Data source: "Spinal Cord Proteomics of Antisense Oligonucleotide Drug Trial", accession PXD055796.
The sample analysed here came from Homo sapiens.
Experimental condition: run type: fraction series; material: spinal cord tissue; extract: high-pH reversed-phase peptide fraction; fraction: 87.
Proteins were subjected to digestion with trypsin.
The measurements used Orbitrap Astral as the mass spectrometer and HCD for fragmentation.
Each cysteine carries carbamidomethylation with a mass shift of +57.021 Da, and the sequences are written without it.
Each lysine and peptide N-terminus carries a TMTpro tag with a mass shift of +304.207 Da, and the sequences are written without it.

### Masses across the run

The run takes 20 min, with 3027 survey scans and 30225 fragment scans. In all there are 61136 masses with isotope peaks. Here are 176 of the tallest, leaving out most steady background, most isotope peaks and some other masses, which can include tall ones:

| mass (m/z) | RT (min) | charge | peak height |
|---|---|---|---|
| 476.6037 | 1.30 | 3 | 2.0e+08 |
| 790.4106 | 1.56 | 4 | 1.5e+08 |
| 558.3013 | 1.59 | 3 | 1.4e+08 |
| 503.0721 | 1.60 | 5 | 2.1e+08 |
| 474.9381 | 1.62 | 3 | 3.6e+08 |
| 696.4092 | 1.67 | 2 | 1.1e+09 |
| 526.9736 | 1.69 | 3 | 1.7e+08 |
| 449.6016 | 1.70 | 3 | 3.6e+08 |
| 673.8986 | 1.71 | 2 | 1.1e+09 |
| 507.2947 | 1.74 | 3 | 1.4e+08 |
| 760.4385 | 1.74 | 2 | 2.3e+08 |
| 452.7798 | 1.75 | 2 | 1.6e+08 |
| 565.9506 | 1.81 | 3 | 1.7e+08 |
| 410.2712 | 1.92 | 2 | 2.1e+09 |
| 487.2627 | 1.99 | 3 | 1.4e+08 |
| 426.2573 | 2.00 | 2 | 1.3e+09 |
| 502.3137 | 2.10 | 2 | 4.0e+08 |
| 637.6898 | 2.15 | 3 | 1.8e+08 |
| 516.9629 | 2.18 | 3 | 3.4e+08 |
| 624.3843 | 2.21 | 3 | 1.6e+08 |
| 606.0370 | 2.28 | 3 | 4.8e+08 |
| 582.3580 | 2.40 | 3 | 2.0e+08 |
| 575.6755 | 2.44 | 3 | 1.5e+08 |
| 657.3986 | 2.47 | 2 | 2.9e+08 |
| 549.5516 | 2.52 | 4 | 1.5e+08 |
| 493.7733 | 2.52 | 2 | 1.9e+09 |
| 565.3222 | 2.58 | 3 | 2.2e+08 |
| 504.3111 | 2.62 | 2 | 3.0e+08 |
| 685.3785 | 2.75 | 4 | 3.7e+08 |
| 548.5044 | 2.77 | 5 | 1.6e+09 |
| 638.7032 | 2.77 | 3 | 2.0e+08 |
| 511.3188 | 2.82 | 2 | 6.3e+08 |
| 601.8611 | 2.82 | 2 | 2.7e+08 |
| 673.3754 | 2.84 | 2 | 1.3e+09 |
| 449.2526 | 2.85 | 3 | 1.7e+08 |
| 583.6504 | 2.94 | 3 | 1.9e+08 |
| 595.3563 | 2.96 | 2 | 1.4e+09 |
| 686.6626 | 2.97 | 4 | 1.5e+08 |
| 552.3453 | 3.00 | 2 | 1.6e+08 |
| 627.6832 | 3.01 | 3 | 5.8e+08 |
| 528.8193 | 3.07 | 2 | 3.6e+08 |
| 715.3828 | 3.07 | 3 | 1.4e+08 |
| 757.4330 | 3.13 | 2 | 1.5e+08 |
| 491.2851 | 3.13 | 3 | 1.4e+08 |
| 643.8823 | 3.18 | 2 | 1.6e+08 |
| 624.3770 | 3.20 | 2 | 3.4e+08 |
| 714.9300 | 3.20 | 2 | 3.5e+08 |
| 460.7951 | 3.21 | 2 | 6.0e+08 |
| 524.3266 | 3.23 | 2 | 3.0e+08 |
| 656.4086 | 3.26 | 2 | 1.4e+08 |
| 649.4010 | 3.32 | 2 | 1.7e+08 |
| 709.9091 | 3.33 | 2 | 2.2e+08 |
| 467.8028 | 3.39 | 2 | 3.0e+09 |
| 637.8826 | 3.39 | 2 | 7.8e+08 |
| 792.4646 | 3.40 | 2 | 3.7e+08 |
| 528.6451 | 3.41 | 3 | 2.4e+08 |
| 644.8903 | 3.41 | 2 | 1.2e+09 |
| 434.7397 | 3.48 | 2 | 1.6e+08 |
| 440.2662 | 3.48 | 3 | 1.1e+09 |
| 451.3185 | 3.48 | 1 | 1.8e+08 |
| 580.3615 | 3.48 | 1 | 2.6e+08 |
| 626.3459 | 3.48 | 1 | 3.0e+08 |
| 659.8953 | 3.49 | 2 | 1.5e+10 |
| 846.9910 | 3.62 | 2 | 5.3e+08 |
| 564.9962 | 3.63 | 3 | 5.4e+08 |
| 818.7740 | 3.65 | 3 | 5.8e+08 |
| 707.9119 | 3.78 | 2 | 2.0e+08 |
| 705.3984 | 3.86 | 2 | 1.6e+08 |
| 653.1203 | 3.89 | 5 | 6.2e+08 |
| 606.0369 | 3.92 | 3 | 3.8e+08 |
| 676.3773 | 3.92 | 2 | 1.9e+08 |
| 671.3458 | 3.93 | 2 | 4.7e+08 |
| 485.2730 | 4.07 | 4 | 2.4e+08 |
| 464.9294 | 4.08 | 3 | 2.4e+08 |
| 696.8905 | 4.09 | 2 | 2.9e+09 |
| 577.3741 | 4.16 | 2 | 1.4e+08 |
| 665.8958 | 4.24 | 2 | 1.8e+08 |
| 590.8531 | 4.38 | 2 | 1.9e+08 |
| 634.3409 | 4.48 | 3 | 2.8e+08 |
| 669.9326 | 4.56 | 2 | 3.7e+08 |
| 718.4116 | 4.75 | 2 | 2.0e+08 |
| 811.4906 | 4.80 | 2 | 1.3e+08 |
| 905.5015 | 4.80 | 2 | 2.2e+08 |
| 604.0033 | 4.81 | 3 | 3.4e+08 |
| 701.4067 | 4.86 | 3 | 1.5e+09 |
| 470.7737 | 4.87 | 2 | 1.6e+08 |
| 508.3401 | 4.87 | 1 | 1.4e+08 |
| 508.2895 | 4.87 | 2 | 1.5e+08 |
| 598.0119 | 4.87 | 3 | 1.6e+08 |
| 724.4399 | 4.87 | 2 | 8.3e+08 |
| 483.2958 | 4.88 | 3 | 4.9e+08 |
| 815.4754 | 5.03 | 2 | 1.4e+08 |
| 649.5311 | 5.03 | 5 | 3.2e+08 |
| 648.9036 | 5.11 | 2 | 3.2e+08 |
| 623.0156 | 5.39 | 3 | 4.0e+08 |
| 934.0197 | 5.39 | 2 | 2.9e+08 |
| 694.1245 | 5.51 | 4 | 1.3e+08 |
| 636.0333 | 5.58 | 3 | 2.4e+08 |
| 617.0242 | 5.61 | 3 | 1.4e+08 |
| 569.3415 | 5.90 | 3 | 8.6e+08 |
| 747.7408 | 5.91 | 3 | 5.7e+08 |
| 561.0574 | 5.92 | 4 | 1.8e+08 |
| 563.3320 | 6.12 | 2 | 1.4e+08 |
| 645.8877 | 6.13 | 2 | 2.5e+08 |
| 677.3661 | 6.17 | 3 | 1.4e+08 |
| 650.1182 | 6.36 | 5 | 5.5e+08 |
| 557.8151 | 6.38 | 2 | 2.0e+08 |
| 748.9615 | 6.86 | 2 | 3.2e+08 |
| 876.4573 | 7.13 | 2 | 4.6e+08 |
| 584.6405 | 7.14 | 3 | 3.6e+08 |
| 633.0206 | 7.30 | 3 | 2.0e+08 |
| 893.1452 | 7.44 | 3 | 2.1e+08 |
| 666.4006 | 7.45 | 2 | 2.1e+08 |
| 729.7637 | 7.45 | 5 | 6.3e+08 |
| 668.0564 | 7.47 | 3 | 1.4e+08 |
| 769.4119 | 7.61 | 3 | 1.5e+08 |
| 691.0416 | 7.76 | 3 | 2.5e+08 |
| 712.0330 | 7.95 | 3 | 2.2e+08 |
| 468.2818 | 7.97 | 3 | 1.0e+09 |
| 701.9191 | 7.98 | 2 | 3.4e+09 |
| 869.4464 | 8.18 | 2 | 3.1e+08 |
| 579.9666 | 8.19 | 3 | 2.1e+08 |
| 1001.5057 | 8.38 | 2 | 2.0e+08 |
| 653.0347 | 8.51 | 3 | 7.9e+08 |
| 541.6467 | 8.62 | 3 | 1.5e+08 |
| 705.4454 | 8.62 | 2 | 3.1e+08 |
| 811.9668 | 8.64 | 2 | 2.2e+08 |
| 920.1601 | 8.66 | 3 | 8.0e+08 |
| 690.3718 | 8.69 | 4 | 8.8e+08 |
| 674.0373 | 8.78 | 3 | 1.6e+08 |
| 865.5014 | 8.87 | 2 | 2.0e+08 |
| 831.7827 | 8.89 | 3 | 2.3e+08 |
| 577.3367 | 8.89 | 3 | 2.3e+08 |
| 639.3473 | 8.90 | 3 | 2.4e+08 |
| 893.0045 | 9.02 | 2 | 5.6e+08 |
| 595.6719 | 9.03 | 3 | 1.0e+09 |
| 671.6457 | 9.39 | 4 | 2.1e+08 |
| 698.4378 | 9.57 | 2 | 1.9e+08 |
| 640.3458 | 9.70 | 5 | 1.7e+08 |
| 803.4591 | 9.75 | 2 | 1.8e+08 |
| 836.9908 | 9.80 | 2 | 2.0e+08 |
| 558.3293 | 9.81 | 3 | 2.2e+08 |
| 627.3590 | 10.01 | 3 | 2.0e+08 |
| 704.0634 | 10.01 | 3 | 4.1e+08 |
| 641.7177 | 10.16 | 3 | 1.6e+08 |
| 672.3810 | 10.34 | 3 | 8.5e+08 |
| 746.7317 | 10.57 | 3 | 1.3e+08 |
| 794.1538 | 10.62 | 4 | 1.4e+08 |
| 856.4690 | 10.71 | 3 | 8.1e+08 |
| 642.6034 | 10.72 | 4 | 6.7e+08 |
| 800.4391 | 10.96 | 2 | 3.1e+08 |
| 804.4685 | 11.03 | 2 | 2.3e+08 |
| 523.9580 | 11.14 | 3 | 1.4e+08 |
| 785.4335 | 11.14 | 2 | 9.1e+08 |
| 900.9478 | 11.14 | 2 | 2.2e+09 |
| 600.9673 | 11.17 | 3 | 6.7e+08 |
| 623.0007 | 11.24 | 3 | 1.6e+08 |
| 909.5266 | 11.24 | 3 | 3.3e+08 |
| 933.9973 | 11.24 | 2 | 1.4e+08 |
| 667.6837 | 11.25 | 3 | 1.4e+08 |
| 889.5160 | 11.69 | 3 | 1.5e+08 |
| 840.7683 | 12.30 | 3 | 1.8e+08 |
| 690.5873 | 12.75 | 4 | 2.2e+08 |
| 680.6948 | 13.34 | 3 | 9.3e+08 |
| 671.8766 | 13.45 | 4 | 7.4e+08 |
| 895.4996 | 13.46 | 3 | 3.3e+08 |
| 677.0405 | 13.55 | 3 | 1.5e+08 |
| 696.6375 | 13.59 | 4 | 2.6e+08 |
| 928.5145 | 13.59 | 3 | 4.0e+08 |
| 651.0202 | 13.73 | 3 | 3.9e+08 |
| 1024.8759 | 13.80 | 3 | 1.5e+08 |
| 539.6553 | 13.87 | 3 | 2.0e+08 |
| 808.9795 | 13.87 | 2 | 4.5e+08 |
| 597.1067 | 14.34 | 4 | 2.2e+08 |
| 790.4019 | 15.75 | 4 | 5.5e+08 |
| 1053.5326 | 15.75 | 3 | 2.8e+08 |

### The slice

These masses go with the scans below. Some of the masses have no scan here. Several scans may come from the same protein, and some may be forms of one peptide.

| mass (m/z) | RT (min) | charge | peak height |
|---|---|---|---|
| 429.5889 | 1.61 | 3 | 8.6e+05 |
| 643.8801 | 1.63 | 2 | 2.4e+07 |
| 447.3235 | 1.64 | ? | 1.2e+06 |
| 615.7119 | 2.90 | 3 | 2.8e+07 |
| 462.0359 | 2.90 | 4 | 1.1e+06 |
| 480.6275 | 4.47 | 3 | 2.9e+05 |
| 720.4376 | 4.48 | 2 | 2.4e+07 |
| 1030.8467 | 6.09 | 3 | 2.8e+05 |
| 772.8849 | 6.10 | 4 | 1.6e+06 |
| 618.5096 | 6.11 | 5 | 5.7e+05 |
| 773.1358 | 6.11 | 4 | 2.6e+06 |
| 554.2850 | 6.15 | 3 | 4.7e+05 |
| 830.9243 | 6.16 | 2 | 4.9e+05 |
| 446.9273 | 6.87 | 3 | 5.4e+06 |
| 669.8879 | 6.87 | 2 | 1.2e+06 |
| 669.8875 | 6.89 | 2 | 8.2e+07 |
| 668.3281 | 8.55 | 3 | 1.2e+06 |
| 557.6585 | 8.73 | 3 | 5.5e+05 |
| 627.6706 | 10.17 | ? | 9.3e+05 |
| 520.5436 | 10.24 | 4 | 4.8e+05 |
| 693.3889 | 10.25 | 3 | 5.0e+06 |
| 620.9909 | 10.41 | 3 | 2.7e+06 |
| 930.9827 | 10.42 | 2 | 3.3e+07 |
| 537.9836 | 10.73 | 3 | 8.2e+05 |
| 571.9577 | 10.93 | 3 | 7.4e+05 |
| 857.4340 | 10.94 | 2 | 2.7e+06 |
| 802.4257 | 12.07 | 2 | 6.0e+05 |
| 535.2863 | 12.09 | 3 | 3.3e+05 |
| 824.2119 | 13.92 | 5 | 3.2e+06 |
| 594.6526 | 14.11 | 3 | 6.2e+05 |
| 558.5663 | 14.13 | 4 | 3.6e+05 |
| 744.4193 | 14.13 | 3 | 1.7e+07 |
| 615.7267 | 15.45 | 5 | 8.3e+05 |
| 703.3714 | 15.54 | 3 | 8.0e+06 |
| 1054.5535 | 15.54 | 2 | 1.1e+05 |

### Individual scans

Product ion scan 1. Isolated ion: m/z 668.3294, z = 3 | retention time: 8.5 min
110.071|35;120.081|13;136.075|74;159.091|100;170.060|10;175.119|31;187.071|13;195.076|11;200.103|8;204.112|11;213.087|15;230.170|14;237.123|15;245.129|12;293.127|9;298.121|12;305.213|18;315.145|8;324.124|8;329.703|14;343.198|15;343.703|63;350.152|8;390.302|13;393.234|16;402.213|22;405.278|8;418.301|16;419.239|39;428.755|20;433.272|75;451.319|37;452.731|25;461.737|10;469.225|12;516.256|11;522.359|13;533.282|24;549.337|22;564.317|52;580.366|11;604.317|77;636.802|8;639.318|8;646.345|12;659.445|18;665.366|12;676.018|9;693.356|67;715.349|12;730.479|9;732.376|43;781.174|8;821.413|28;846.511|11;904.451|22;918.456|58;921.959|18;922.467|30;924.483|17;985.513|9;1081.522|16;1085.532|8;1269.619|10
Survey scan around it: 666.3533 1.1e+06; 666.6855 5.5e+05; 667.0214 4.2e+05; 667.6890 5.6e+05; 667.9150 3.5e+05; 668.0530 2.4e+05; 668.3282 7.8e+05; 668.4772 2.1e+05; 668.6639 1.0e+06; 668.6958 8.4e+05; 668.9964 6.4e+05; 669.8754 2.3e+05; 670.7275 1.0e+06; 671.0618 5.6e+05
Interpreted peaks:
y1: 175.119
y3: 419.239
y4: 533.282
y5: 604.317
y6: 732.376
y7: 918.456
y8: 1081.522
b1: 433.272
b2: 564.317
b3: 693.356
b4: 821.413
b5: 922.467
b6: 1085.532
y3-NH3: 402.213
y4-NH3: 516.256
y6-NH3: 715.349
b5-H2O: 904.451
a1: 405.278
a3: 665.366
int(QA): 200.103
int(PF): 245.129
int(WQ): 315.145
int(YW): 350.152
immonium F: 120.081
immonium Y: 136.075
immonium W: 159.091
cleaved tag: 305.213
Peptide candidates:
* QMEQTYWQANPFR 99%
Source protein: Cartilage oligomeric matrix protein (COMP, P49747)

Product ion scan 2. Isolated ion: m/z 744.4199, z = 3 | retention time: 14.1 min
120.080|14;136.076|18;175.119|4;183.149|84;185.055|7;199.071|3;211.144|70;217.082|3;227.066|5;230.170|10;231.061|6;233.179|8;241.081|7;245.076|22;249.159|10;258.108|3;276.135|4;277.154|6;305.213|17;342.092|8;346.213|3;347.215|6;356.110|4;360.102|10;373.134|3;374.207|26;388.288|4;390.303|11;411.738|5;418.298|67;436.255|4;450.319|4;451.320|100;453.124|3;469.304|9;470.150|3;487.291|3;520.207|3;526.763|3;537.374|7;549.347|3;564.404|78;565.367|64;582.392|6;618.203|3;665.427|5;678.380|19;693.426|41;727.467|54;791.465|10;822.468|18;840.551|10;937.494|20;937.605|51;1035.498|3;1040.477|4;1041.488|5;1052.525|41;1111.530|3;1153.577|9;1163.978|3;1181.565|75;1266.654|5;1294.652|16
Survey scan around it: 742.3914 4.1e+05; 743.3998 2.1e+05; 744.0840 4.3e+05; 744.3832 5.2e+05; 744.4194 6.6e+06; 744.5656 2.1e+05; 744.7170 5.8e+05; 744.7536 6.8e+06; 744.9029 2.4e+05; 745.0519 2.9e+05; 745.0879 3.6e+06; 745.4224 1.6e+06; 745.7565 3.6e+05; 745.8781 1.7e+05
Interpreted peaks:
y1: 451.320
y2: 564.404
y3: 727.467
y4: 840.551
y5: 937.605
y5++: 469.304
b1: 418.298
b2: 565.367
b3: 693.426
b4: 822.468
b5: 937.494
b6: 1052.525
b7: 1181.565
b8: 1294.652
b6-NH3: 1035.498
a1: 390.303
a2: 537.374
a3: 665.427
a7: 1153.577
a8: 1266.654
int(IP-CO): 183.149
int(IP): 211.144
int(ED-CO): 217.082
int(ED-H2O): 227.066
int(DD): 231.061
int(ED): 245.076
int(LY-CO): 249.159
int(QE): 258.108
int(FQ): 276.135
int(LY): 277.154
int(EDD-H2O): 342.092
int(EDD): 360.102
int(QED): 373.134
int(PLY): 374.207
int(IPLY): 487.291
int(FQED): 520.207
immonium F: 120.080
immonium Y: 136.076
cleaved tag: 305.213
Peptide candidates:
* LFQEDDEIPLYLK 99%
Source protein: Cytochrome c oxidase subunit 7A2, mitochondrial (COX7A2, P14406)

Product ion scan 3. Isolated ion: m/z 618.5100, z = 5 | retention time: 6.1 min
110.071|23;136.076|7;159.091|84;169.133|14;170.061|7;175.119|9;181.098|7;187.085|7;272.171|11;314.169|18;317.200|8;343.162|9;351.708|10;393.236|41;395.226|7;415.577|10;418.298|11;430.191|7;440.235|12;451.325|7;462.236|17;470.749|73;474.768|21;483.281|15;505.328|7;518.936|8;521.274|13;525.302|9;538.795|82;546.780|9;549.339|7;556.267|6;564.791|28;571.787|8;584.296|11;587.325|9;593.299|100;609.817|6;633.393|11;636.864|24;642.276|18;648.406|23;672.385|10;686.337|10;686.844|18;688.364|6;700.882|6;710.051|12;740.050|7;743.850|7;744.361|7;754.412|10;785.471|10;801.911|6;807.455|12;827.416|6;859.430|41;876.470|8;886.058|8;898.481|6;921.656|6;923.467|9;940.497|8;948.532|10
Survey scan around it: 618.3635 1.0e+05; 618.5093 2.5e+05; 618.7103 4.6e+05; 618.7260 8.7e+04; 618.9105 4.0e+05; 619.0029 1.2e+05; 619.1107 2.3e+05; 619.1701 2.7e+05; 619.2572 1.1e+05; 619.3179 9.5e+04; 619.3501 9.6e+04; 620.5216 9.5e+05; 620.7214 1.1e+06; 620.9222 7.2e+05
Interpreted peaks:
y1: 175.119
y2: 272.171
y8: 940.497
y8++: 470.749
y8+++: 314.169
y9++: 521.274
y10++: 564.791
y11++: 593.299
y12++: 686.337
y13++: 743.850
b1: 418.298
b2: 549.339
b3: 648.406
b4: 785.471
b4++: 393.236
b5: 948.532
b5++: 474.768
b6++: 538.795
b7++: 587.325
b8++: 636.864
b9++: 672.385
b10++: 700.882
b12++: 801.911
b13++: 859.430
y8-NH3: 923.467
y8-NH3++: 462.236
y11-H2O++: 584.296
int(GSTP): 343.162
immonium H: 110.071
immonium Y: 136.076
immonium W: 159.091
Peptide candidates:
* LMVHYQPVAGSDDWGSTPTEQGRPR 99%
Source protein: Triacylglycerol hydrolase DDHD2 (DDHD2, O94830)

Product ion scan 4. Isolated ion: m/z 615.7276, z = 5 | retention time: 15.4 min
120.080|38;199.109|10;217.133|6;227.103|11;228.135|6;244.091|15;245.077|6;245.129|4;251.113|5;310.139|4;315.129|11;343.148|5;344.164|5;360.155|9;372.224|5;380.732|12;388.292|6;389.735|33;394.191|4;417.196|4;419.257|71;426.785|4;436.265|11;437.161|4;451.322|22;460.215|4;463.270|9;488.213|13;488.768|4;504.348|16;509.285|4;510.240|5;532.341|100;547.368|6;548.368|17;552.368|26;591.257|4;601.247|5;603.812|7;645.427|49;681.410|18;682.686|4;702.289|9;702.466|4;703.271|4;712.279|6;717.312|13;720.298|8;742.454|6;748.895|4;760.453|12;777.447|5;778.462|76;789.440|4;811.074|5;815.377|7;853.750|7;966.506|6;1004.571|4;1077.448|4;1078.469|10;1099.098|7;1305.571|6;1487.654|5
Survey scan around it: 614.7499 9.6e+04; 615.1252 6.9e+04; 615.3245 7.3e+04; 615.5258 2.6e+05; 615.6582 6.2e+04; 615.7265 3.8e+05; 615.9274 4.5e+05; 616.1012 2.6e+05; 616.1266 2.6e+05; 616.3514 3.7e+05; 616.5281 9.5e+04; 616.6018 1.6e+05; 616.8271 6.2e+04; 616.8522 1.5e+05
Interpreted peaks:
y1: 451.322
y2: 552.368
y3: 681.410
y4: 778.462
y4++: 389.735
y5++: 463.270
b1: 419.257
b2: 532.341
b3: 645.427
b6: 1004.571
y4-H2O: 760.453
y4-H2O++: 380.732
a2: 504.348
int(PE-CO): 199.109
int(PF-CO): 217.133
int(PE): 227.103
int(LN): 228.135
int(DQ): 244.091
int(ED): 245.077
int(PF): 245.129
int(NEA): 315.129
int(PFD): 360.155
int(PFDQ): 488.213
int(PFDQMT): 720.298
immonium F: 120.080
Peptide candidates:
* NLIPFDQMTIEDLNEAFPETK selected as M+1 90%
Source protein: ATP synthase peripheral stalk subunit d, mitochondrial (ATP5PD, O75947)

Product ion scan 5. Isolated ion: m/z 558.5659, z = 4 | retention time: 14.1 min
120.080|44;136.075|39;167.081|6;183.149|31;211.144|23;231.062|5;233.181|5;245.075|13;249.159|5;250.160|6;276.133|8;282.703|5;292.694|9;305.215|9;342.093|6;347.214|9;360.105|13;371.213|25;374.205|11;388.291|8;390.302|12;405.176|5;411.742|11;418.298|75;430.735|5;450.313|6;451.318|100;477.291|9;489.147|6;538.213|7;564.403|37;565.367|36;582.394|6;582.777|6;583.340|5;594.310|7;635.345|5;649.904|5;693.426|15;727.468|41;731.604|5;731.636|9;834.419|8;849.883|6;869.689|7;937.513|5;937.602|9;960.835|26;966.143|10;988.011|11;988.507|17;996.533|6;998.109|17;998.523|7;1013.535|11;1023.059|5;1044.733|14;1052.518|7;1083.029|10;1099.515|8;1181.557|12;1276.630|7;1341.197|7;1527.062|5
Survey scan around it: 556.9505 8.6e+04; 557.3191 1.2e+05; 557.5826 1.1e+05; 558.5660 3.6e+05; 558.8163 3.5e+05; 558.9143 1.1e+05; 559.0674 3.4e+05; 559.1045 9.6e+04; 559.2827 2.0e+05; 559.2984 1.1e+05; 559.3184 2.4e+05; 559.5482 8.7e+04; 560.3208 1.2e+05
Same neutral mass as scan 2, in a different charge state and at about the same time. Shared peaks include that scan's b2, b3, b6, b7, y1, y2, y3 and y5.
Interpreted peaks:
y1: 451.318
y2: 564.403
y2++: 282.703
y3: 727.468
y5: 937.602
b1: 418.298
b2: 565.367
b3: 693.426
b6: 1052.518
b7: 1181.557
b8-H2O: 1276.630
a1: 390.302
int(IP-CO): 183.149
int(IP): 211.144
int(DD): 231.062
int(ED): 245.075
int(FQ): 276.133
int(EDD-H2O): 342.093
int(EDD): 360.105
int(PLY): 374.205
int(FQE): 405.176
int(EDDE): 489.147
immonium F: 120.080
immonium Y: 136.075
cleaved tag: 305.215
Peptide candidates:
* LFQEDDEIPLYLK 99%
Source protein: Cytochrome c oxidase subunit 7A2, mitochondrial (COX7A2, P14406)

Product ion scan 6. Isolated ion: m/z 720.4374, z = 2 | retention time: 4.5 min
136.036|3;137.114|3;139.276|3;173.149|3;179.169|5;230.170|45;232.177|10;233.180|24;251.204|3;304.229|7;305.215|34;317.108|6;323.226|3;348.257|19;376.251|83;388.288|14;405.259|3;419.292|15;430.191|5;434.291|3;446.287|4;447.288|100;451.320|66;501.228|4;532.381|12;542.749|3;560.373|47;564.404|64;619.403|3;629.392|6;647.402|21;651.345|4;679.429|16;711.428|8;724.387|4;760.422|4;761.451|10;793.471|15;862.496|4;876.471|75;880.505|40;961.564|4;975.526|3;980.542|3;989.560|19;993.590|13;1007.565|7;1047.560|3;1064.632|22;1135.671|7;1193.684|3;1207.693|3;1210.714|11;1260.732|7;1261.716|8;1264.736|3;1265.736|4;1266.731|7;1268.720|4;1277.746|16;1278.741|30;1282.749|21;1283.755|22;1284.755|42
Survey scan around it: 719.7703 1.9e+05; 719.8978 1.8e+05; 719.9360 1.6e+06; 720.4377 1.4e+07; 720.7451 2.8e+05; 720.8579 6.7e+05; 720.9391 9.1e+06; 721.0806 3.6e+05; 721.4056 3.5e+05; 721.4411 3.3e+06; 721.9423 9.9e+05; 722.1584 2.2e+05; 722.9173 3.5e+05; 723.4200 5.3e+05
Interpreted peaks:
y1: 451.320
y2: 564.404
y3: 679.429
y7: 1064.632
b1: 376.251
b5: 761.451
b6: 876.471
b7: 989.560
y1-NH3: 434.291
a1: 348.257
a7: 961.564
prec-H2O++: 711.428
cleaved tag: 305.215
Peptide candidates:
* AGVTQDLK 85%
* something unlisted 15%
Source protein: Testis-expressed protein 35 (TEX35, Q5T0J7)

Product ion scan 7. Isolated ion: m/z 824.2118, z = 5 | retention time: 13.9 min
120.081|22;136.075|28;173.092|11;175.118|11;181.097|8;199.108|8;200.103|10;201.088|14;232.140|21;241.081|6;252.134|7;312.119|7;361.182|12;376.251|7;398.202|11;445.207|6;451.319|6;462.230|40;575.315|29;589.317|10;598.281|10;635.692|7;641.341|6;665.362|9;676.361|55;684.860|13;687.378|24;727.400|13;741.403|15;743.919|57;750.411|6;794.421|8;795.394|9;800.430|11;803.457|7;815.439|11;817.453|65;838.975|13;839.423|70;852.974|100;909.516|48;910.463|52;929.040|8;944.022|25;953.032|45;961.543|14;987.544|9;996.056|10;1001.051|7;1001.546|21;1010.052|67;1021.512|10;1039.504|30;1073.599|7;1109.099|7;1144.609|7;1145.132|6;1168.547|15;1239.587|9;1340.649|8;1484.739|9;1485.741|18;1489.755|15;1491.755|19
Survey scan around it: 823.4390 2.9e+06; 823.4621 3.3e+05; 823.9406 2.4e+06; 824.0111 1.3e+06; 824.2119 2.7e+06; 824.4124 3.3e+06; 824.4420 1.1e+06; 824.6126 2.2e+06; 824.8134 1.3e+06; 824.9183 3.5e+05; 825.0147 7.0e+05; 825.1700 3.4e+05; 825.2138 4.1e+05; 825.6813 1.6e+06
Interpreted peaks:
y1: 175.118
y2: 232.140
y3: 361.182
y3++: 181.097
y4: 462.230
y5: 575.315
y6: 676.361
y7: 839.423
y8: 910.463
y9: 1039.504
y10: 1168.547
y11: 1239.587
b1: 376.251
b4: 665.362
b8++: 589.317
b10++: 687.378
b11++: 743.919
b12++: 817.453
b13++: 852.974
b14++: 909.516
b15++: 953.032
b16++: 1010.052
b18++: 1109.099
b19++: 1144.609
y4-NH3: 445.207
b15-H2O++: 944.022
b16-H2O++: 1001.051
b16-NH3++: 1001.546
int(TA): 173.092
int(PT): 199.108
int(AQ): 200.103
int(AE): 201.088
int(PTAQ): 398.202
int(PTAQAE): 598.281
immonium F: 120.081
immonium Y: 136.075
Peptide candidates:
* AMASINERPVIFALSNPTAQAECTAEEAYTLTEGR selected as M+1 99%
Source protein: NAD-dependent malic enzyme, mitochondrial (ME2, P23368)

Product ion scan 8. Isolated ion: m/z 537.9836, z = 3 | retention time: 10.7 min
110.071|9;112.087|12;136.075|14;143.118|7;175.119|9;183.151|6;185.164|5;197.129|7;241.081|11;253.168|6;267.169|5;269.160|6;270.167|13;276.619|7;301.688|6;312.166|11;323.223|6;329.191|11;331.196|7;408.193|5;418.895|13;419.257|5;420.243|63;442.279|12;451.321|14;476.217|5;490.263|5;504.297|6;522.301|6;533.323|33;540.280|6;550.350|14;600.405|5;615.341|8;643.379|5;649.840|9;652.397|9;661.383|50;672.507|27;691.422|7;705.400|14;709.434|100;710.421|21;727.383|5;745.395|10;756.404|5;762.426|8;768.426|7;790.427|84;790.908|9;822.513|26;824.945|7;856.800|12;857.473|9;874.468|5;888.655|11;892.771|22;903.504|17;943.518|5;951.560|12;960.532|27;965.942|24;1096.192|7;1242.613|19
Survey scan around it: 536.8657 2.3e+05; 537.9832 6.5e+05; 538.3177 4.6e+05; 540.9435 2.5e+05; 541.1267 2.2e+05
Interpreted peaks:
y1: 175.119
y3: 329.191
y4: 442.279
y5++: 270.167
y7: 709.434
y8: 822.513
y9: 951.560
b1: 420.243
b2: 533.323
b3: 661.383
b4: 790.427
b5: 903.504
b6: 960.532
y3-NH3: 312.166
y5-NH3: 522.301
b3-H2O: 643.379
b6-NH3: 943.518
a4: 762.426
immonium R-NH3: 112.087
Peptide candidates:
* DLQEIGIPLGPR 99%
Source protein: Triacylglycerol hydrolase DDHD2 (DDHD2, O94830)

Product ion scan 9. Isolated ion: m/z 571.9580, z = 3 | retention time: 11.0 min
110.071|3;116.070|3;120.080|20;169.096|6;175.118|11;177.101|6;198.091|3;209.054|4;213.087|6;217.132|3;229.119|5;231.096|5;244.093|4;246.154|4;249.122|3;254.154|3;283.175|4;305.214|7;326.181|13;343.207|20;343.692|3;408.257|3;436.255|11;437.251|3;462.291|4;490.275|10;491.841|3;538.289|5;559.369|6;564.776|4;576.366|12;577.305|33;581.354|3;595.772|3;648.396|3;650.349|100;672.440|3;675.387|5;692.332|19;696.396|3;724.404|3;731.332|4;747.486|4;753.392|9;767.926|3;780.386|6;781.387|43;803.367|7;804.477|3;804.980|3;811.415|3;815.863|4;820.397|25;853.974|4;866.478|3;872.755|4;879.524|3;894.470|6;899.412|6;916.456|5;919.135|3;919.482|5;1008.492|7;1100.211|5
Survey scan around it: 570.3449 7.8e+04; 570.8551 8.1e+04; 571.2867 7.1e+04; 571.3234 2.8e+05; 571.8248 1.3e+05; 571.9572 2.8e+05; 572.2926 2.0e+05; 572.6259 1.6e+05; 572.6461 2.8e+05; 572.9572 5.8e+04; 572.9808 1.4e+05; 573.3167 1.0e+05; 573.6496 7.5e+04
Interpreted peaks:
y1: 175.118
y2: 246.154
y3: 343.207
y4: 490.275
y5: 577.305
y6: 692.332
y7: 820.397
b1: 436.255
b3: 650.349
b4: 781.387
b5: 894.470
y3-NH3: 326.181
y7-NH3: 803.367
y8-NH3: 916.456
a1: 408.257
a4: 753.392
a5: 866.478
int(PA): 169.096
int(QD): 244.093
immonium F: 120.080
cleaved tag: 305.214
Peptide candidates:
* MVDMLQDSFPAR 99%
Source protein: Retinaldehyde-binding protein 1 (RLBP1, P12271)

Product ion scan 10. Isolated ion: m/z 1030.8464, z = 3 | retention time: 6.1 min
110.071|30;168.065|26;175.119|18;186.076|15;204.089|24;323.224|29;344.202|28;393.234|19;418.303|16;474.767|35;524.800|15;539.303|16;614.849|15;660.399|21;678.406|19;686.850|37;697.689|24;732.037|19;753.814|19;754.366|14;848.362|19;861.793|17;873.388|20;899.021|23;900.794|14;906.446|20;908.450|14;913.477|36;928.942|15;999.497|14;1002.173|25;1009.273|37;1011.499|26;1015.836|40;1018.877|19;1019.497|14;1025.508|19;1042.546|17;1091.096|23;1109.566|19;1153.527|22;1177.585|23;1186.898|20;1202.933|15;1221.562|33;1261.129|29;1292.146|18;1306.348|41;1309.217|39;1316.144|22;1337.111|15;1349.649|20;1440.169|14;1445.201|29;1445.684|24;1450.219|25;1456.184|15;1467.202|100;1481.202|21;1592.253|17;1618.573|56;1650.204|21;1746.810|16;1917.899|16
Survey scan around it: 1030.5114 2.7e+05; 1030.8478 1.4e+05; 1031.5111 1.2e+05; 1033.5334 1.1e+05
Interpreted peaks:
y1: 175.119
y16++: 873.388
b1: 418.303
b4++: 393.234
b5++: 474.767
immonium H: 110.071
Peptide candidates:
* LMVHYQPVAGSDDWGSTPTEQGRPR selected as M+2 50%
* ISSPMHPSAGGQRGGFGSPGGGSGGMSRGR 15%
* something unlisted 35%
Source protein: Triacylglycerol hydrolase DDHD2 (DDHD2, O94830), if the peptide is right

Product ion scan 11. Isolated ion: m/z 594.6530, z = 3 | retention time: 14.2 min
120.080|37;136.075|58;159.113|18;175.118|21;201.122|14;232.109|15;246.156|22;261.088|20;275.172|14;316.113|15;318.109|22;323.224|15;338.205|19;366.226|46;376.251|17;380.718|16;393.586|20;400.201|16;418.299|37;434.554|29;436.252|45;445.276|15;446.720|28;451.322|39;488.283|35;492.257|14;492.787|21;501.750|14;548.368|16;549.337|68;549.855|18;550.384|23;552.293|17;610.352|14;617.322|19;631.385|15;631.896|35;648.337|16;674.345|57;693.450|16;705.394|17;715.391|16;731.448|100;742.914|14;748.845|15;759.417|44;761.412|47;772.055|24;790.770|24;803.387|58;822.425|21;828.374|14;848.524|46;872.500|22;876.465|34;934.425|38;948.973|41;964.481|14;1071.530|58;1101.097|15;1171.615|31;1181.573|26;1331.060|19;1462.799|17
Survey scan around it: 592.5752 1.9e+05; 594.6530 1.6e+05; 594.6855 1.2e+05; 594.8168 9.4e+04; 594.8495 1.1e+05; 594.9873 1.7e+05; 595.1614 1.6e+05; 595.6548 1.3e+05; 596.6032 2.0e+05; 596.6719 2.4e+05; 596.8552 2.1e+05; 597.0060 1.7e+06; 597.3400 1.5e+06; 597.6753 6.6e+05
Interpreted peaks:
y1: 175.118
y2: 246.156
y4: 488.283
y5: 617.322
y6: 674.345
y7: 803.387
y8: 934.425
b1: 436.252
b2: 549.337
b5: 848.524
b4-H2O: 731.448
int(EGE): 316.113
int(MEG): 318.109
Peptide candidates:
* MLLSVMEGELEAR 99%
Source protein: Cortactin-binding protein 2 (CTTNBP2, Q8WZ74)

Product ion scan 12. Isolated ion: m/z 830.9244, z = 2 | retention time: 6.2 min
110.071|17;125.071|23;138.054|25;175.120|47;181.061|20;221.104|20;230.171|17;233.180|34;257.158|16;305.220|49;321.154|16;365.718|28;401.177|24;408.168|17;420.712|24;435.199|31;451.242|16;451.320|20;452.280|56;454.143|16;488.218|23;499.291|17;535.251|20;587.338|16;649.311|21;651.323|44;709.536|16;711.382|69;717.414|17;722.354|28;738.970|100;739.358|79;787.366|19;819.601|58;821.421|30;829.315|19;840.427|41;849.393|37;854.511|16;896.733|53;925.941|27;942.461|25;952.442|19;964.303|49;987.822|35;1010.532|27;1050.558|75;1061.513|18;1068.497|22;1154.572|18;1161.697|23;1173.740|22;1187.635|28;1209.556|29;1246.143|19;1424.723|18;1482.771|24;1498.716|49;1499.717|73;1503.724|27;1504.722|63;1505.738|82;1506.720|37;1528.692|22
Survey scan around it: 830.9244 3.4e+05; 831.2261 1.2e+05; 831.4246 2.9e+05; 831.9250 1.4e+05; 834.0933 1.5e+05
Interpreted peaks:
y1: 175.120
y5: 651.323
y6: 722.354
y7: 821.421
y10: 1209.556
b1: 452.280
b3: 711.382
b4: 840.427
b6: 1010.532
y2-NH3: 321.154
y3-NH3: 435.199
y9-NH3: 1061.513
int(MQEV): 488.218
Peptide candidates:
* FMQEVAAQNYR 99%
Source protein: WD repeat-containing protein 81 (WDR81, Q562E7)

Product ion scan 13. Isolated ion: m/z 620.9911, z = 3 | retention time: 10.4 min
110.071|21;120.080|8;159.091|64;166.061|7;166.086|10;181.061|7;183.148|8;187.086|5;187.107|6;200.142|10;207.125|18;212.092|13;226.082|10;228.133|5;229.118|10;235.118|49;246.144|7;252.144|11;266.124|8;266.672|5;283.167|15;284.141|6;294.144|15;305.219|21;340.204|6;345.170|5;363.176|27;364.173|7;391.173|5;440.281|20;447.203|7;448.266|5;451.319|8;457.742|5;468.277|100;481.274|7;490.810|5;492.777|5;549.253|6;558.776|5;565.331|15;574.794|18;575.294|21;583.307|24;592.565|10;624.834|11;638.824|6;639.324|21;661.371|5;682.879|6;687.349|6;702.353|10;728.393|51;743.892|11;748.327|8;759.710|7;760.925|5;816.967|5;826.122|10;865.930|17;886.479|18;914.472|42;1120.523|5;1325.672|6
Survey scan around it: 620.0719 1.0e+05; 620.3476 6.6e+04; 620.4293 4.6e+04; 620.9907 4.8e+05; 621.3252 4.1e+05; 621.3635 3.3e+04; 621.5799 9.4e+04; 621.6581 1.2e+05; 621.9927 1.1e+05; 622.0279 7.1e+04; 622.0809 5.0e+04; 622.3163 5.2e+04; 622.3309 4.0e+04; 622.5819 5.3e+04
Interpreted peaks:
y2: 246.144
b1: 468.277
b2: 565.331
b3: 728.393
b4: 914.472
b6++: 574.794
b7++: 638.824
b8++: 687.349
b9++: 743.892
y2-H2O: 228.133
y2-NH3: 229.118
y9-NH3++: 558.776
a1: 440.281
a4: 886.479
int(PH-CO): 207.125
int(PH): 235.118
int(HQ): 266.124
int(WP): 284.141
int(PHQ): 363.176
int(PYW): 447.203
int(WPHQ): 549.253
int(PHQPIE): 702.353
immonium H: 110.071
immonium W: 159.091
b6++ isotope: 575.294
Peptide candidates:
* YPYWPHQPIENL 99%
Source protein: ATP synthase peripheral stalk subunit d, mitochondrial (ATP5PD, O75947)

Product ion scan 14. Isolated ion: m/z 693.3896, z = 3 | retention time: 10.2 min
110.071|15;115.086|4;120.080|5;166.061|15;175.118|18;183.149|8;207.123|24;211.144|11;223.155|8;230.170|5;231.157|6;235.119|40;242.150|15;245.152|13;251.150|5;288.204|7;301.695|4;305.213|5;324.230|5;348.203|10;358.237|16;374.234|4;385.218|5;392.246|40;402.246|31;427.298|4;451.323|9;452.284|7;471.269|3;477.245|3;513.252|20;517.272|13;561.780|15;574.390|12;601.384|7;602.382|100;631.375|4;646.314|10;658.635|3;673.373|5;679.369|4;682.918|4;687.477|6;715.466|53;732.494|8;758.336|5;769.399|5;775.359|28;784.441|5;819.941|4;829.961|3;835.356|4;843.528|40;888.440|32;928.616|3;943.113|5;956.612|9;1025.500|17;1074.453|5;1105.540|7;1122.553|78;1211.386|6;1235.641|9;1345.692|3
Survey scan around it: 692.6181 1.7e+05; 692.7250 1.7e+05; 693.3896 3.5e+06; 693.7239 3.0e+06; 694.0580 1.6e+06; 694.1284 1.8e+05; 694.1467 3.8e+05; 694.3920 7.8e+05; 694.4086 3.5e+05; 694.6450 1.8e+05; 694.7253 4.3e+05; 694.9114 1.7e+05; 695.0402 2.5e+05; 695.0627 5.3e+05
Interpreted peaks:
y1: 175.118
y2: 288.204
y3: 402.246
y4: 517.272
y5: 646.314
y6: 775.359
y7: 888.440
y8: 1025.500
y8++: 513.252
y9: 1122.553
y9++: 561.780
y10: 1235.641
b1: 392.246
b3: 602.382
b4: 715.466
b5: 843.528
b6: 956.612
y3-NH3: 385.218
y6-NH3: 758.336
y11-H2O: 1345.692
b12-H2O++: 829.961
a3: 574.390
a4: 687.477
a6: 928.616
int(PL-CO): 183.149
int(PH-CO): 207.123
int(PL): 211.144
int(HI-CO): 223.155
int(PH): 235.119
int(LQ): 242.150
int(HI): 251.150
int(PLL): 324.230
int(LPH): 348.203
int(PLLQ): 452.284
int(PHIE): 477.245
immonium H: 110.071
cleaved tag: 305.213
Peptide candidates:
* SPLLQLPHIEEDNLR 99%
Source protein: Translocation protein SEC63 homolog (SEC63, Q9UGP8)

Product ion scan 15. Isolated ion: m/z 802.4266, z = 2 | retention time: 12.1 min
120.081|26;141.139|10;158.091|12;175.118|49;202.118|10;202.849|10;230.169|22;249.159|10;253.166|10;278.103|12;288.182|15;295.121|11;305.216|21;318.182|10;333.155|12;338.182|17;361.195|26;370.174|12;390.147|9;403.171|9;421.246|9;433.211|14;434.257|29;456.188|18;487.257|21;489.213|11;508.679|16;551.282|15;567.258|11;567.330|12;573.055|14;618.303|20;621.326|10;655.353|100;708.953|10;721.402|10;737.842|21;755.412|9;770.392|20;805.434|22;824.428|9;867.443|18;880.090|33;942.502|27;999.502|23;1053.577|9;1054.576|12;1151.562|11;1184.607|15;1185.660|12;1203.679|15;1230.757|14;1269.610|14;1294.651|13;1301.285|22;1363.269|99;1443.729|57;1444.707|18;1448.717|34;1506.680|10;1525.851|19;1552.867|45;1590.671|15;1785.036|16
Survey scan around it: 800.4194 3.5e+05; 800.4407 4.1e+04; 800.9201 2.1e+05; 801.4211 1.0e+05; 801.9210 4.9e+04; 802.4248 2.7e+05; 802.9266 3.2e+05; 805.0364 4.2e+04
Interpreted peaks:
y1: 175.118
y2: 338.182
y5: 655.353
y6: 770.392
y9: 1053.577
y10: 1184.607
b2: 551.282
y1-NH3: 158.091
int(GFI): 318.182
immonium F: 120.081
cleaved tag: 305.216
y9 isotope: 1054.576
Peptide candidates:
* DMVALDGFIYR 99%
Source protein: Kelch repeat and BTB domain-containing protein 11 (KBTBD11, O94819)

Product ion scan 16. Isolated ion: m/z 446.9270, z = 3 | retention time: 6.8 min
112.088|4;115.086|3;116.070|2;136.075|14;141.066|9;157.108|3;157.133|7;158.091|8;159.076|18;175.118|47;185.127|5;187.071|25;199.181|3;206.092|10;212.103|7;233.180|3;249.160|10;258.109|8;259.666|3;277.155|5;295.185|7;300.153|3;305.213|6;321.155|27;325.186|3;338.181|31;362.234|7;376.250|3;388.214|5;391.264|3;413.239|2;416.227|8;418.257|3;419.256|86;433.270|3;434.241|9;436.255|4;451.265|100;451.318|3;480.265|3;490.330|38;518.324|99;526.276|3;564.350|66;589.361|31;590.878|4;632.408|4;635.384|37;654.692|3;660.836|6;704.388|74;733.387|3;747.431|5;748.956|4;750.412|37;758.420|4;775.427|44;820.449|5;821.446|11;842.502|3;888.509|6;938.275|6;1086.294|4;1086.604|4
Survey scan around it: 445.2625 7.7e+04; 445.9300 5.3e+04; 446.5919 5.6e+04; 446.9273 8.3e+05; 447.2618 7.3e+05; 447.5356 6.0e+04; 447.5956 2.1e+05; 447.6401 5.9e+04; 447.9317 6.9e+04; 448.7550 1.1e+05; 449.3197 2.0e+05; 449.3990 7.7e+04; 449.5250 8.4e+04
Interpreted peaks:
y1: 175.118
y2: 338.181
y3: 451.265
y4: 564.350
y5: 635.384
y6: 750.412
y7: 821.446
b1: 362.234
b2: 419.256
b3: 518.324
b4: 589.361
b5: 704.388
b6: 775.427
b7: 888.509
y1-H2O: 157.108
y1-NH3: 158.091
y2-NH3: 321.155
y3-NH3: 434.241
y6-NH3: 733.387
y9-H2O++: 480.265
a2: 391.264
a3: 490.330
a6: 747.431
int(AL-CO): 157.133
int(AD-CO): 159.076
int(AL): 185.127
int(AD): 187.071
int(LY-CO): 249.160
int(ADA): 258.109
int(LY): 277.155
int(DAL): 300.153
int(DALL): 413.239
immonium R-NH3: 112.088
immonium Y: 136.075
cleaved tag: 305.213
Peptide candidates:
* GGVADALLYR 99%
Source protein: Cytochrome c oxidase subunit 7A2, mitochondrial (COX7A2, P14406)

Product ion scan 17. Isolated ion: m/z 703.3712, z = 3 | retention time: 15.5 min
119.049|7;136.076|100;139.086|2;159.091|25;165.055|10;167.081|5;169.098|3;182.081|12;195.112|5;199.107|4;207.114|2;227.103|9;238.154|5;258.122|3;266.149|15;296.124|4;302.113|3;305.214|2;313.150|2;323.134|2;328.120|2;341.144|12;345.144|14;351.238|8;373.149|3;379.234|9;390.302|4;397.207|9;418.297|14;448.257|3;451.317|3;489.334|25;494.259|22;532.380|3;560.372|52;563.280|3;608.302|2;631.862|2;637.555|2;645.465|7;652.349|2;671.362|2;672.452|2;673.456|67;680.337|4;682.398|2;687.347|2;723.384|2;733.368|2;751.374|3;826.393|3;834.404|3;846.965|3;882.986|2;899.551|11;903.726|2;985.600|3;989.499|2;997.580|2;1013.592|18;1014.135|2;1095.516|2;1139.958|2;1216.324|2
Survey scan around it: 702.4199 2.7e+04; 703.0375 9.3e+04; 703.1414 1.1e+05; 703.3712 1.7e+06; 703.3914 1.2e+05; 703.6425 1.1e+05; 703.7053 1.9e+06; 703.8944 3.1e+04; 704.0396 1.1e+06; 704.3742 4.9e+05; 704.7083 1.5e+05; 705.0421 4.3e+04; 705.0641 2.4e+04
Interpreted peaks:
y1: 182.081
y2: 345.144
y9: 1095.516
b1: 418.297
b2: 489.334
b3: 560.372
b4: 673.456
b6: 899.551
b7: 1013.592
a1: 390.302
a3: 532.380
a4: 645.465
a7: 985.600
int(PA): 169.098
int(PP): 195.112
int(PE-CO): 199.107
int(PE): 227.103
int(WA): 258.122
int(PPA): 266.149
int(DW): 302.113
int(PEN-H2O): 323.134
int(PEN): 341.144
int(DWA): 373.149
int(PPAI): 379.234
int(PAID): 397.207
int(PPAID): 494.259
int(PPAIDW): 680.337
immonium Y: 136.076
immonium W: 159.091
cleaved tag: 305.214
Peptide candidates:
* LAALPENPPAIDWAYY 99%
Source protein: ATP synthase peripheral stalk subunit d, mitochondrial (ATP5PD, O75947)

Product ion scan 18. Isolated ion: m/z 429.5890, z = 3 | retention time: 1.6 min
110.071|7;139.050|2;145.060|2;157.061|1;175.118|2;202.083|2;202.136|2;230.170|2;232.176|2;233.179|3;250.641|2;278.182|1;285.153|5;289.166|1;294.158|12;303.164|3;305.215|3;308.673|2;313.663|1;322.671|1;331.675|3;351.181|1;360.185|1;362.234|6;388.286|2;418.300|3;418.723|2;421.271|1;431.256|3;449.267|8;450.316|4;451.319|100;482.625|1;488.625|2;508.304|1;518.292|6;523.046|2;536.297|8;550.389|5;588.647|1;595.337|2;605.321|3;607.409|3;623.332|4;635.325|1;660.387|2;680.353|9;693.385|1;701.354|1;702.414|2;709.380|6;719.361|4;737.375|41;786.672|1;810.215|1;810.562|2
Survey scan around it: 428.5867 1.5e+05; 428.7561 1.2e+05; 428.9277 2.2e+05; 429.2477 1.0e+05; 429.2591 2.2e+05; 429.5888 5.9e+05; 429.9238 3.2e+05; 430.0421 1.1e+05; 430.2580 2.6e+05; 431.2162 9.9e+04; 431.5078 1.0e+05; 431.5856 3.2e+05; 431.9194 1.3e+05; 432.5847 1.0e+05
Interpreted peaks:
y1: 451.319
y2: 550.389
y3: 607.409
b1: 362.234
b2: 449.267
b3: 536.297
b4: 623.332
b5: 680.353
b6: 737.375
b2-H2O: 431.256
b3-H2O: 518.292
b4-H2O: 605.321
b6-H2O: 719.361
a2: 421.271
a3: 508.304
a4: 595.337
a6: 709.380
int(SG): 145.060
int(SGG): 202.083
cleaved tag: 305.215
Peptide candidates:
* GSSSGGVK 99%
Source protein: Keratin, type II cytoskeletal 1 (KRT1, P04264) (or a close relative), a common contaminant

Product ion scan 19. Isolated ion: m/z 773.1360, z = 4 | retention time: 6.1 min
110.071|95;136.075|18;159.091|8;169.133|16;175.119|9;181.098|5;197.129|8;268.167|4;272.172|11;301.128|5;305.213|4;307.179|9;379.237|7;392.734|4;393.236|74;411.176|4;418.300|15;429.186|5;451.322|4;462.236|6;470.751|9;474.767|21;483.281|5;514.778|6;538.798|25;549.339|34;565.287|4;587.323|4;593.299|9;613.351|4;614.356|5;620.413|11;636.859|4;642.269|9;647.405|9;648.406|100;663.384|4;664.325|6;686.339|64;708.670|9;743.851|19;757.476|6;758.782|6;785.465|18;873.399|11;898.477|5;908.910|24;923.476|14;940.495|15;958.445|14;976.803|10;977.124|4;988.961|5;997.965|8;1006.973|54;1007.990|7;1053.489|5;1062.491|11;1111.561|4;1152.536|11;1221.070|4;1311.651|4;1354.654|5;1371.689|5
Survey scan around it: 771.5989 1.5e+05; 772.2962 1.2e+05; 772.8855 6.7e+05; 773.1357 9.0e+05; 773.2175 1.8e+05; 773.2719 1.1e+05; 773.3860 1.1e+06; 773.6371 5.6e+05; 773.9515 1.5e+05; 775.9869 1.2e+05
Interpreted peaks:
y1: 175.119
y2: 272.172
y5: 613.351
y5++: 307.179
y8: 940.495
y8++: 470.751
y11++: 593.299
y12: 1371.689
y12++: 686.339
y13++: 743.851
y16++: 873.399
y17++: 908.910
y18++: 958.445
y19++: 1006.973
y21++: 1152.536
y22++: 1221.070
b1: 418.300
b2: 549.339
b3: 648.406
b4: 785.465
b4++: 393.236
b5++: 474.767
b6++: 538.798
b7++: 587.323
b8++: 636.859
y8-NH3: 923.476
y8-NH3++: 462.236
y10-NH3: 1111.561
y12-NH3: 1354.654
y19-H2O++: 997.965
y20-NH3++: 1062.491
a3: 620.413
int(PV-CO): 169.133
int(PV): 197.129
int(PVA): 268.167
int(HY): 301.128
int(HYQ): 429.186
immonium H: 110.071
immonium Y: 136.075
immonium W: 159.091
cleaved tag: 305.213
y5 isotope: 614.356
Peptide candidates:
* LMVHYQPVAGSDDWGSTPTEQGRPR selected as M+1 99%
Source protein: Triacylglycerol hydrolase DDHD2 (DDHD2, O94830)

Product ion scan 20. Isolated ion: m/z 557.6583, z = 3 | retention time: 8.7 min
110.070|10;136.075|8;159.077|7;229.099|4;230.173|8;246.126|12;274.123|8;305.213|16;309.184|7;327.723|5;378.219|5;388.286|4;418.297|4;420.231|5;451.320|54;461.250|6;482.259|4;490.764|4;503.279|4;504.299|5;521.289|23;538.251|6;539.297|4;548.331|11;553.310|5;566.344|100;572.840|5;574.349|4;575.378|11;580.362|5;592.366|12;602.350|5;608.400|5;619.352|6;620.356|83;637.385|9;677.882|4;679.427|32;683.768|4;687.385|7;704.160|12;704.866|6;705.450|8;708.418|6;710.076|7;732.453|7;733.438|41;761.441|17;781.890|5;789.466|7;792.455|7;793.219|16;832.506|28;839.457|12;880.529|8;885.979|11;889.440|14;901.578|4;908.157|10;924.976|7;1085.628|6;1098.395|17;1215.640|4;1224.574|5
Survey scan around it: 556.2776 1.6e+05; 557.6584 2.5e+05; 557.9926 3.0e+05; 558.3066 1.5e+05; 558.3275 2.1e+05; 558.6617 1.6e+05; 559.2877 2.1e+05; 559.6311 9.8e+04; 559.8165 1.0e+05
Interpreted peaks:
y1: 451.320
y2: 566.344
y3: 679.427
y4: 839.457
y4++: 420.231
b2: 521.289
b3: 620.356
b4: 733.438
b5: 832.506
y2-H2O: 548.331
y5-NH3++: 461.250
b2-H2O: 503.279
int(CL-CO): 246.126
int(CL): 274.123
cleaved tag: 305.213
Peptide candidates:
* DTVLVCLDK 99%
Source protein: Mitogen-activated protein kinase kinase kinase kinase 5 (MAP4K5, Q9Y4K4)

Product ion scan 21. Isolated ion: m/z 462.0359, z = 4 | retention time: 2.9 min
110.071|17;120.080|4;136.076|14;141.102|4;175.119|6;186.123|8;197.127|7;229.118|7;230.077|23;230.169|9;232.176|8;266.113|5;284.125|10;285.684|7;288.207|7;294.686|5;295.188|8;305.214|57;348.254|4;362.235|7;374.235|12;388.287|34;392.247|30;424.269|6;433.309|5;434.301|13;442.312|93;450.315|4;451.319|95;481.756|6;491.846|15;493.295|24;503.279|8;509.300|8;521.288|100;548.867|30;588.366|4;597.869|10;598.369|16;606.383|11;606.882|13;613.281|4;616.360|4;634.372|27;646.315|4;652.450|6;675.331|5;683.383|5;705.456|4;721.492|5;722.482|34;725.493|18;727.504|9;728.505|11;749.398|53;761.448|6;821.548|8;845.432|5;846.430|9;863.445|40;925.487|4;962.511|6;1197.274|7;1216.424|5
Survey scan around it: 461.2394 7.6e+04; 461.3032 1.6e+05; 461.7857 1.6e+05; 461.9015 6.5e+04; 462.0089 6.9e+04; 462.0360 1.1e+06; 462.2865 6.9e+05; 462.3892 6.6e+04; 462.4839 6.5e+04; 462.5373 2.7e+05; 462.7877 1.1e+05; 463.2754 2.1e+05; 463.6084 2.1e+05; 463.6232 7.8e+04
Interpreted peaks:
y1: 451.319
y2++: 442.312
y3++: 491.846
y4++: 548.867
y5++: 606.383
b1: 392.247
b2: 521.288
b3: 634.372
b4: 749.398
b5: 863.445
b6: 962.511
y1-H2O: 433.309
y5-NH3++: 597.869
b2-H2O: 503.279
b3-H2O: 616.360
b5-H2O: 845.432
a2: 493.295
int(ID): 229.118
int(DN): 230.077
int(DNVK): 761.448
cleaved tag: 305.214
y5++ isotope: 606.882
Peptide candidates:
* SEIDNVKK 99%
Source protein: Keratin, type II cytoskeletal 1 (KRT1, P04264) (or a close relative), a common contaminant

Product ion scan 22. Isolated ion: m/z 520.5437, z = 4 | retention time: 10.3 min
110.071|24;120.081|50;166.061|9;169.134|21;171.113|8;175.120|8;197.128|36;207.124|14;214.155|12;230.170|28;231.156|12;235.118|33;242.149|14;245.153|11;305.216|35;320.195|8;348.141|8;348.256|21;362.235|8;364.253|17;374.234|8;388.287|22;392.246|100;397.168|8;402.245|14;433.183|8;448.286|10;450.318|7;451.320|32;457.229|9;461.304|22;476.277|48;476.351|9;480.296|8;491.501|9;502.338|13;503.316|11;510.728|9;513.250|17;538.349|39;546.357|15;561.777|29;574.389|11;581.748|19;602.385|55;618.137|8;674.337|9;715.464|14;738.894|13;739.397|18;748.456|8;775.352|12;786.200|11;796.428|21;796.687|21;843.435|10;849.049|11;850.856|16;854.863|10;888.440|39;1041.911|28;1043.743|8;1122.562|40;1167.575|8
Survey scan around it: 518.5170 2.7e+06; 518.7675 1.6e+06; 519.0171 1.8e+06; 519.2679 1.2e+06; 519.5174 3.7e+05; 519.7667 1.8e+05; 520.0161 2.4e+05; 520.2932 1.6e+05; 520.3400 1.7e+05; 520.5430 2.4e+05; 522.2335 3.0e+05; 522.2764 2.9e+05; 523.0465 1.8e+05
Interpreted peaks:
y1: 175.120
y3: 402.245
y6: 775.352
y7: 888.440
y8++: 513.250
y9: 1122.562
y9++: 561.777
y12++: 738.894
b1: 392.246
b3: 602.385
b4: 715.464
a1: 364.253
a2: 461.304
a3: 574.389
immonium H: 110.071
cleaved tag: 305.216
y12++ isotope: 739.397
Peptide candidates:
* SPLLQLPHIEEDNLR selected as M+1 99%
Source protein: Translocation protein SEC63 homolog (SEC63, Q9UGP8)

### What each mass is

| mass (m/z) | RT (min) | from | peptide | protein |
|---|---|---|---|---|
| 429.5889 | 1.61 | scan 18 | GSSSGGVK | KRT1 (or a close relative), a contaminant |
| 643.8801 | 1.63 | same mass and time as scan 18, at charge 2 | GSSSGGVK | KRT1 (or a close relative), a contaminant |
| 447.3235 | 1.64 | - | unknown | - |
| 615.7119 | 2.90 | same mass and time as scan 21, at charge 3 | SEIDNVKK | KRT1 (or a close relative), a contaminant |
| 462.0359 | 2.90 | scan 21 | SEIDNVKK | KRT1 (or a close relative), a contaminant |
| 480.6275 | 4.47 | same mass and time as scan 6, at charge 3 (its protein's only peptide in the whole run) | AGVTQDLK | TEX35 (rests on one peptide) |
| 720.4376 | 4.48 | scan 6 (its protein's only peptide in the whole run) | AGVTQDLK | TEX35 (rests on one peptide) |
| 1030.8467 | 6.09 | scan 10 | LMVHYQPVAGSDDWGSTPTEQGRPR selected as M+2 (uncertain) | DDHD2, if the peptide is right |
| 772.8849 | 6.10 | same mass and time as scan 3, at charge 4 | LMVHYQPVAGSDDWGSTPTEQGRPR | DDHD2 |
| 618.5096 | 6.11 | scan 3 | LMVHYQPVAGSDDWGSTPTEQGRPR | DDHD2 |
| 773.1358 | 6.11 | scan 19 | LMVHYQPVAGSDDWGSTPTEQGRPR selected as M+1 | DDHD2 |
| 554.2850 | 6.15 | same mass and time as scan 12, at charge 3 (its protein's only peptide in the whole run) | FMQEVAAQNYR | WDR81 (rests on one peptide) |
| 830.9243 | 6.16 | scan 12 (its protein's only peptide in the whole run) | FMQEVAAQNYR | WDR81 (rests on one peptide) |
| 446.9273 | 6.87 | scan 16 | GGVADALLYR | COX7A2 |
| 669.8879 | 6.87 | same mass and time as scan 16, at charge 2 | GGVADALLYR | COX7A2 |
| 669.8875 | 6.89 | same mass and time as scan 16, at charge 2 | GGVADALLYR | COX7A2 |
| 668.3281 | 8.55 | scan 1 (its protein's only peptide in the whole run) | QMEQTYWQANPFR | COMP (rests on one peptide) |
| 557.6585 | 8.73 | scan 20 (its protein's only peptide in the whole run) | DTVLVCLDK | MAP4K5 (rests on one peptide) |
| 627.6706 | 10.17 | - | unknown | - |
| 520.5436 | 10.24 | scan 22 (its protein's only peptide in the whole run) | SPLLQLPHIEEDNLR selected as M+1 | SEC63 (rests on one peptide) |
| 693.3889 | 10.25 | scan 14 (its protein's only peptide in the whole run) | SPLLQLPHIEEDNLR | SEC63 (rests on one peptide) |
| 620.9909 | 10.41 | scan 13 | YPYWPHQPIENL | ATP5PD |
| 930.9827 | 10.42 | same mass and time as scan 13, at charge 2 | YPYWPHQPIENL | ATP5PD |
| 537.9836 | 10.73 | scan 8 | DLQEIGIPLGPR | DDHD2 |
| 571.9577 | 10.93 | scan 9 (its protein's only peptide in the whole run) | MVDMLQDSFPAR | RLBP1 (rests on one peptide) |
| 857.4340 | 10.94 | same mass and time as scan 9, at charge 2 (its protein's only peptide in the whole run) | MVDMLQDSFPAR | RLBP1 (rests on one peptide) |
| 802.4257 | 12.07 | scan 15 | DMVALDGFIYR | KBTBD11 |
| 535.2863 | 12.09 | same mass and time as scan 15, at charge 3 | DMVALDGFIYR | KBTBD11 |
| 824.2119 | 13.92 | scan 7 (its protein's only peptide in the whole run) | AMASINERPVIFALSNPTAQAECTAEEAYTLTEGR selected as M+1 | ME2 (rests on one peptide) |
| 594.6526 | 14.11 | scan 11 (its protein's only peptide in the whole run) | MLLSVMEGELEAR | CTTNBP2 (rests on one peptide) |
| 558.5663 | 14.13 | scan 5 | LFQEDDEIPLYLK | COX7A2 |
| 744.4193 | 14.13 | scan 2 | LFQEDDEIPLYLK | COX7A2 |
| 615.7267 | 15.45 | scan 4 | NLIPFDQMTIEDLNEAFPETK selected as M+1 | ATP5PD |
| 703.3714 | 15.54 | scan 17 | LAALPENPPAIDWAYY | ATP5PD |
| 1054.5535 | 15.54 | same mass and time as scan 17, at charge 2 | LAALPENPPAIDWAYY | ATP5PD |

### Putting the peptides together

- Scans 2, 5 and 16: 2 peptides of Cytochrome c oxidase subunit 7A2, mitochondrial (COX7A2, P14406). These scans cover residues 34-56 of its 83 residues.
- Scans 3, 8 and 19: 2 peptides of Triacylglycerol hydrolase DDHD2 (DDHD2, O94830). These scans cover residues 168-192 and 423-434 of its 711 residues. Scan 10 may belong here too.
- Scans 4, 13 and 17: 3 peptides of ATP synthase peripheral stalk subunit d, mitochondrial (ATP5PD, O75947). These scans cover residues 42-57, 124-144 and 150-161 of its 161 residues.
- Scans 18 and 21: 2 peptides of Keratin, type II cytoskeletal 1 (KRT1, P04264), a common contaminant. These scans cover residues 410-417 and 617-624 of its 644 residues.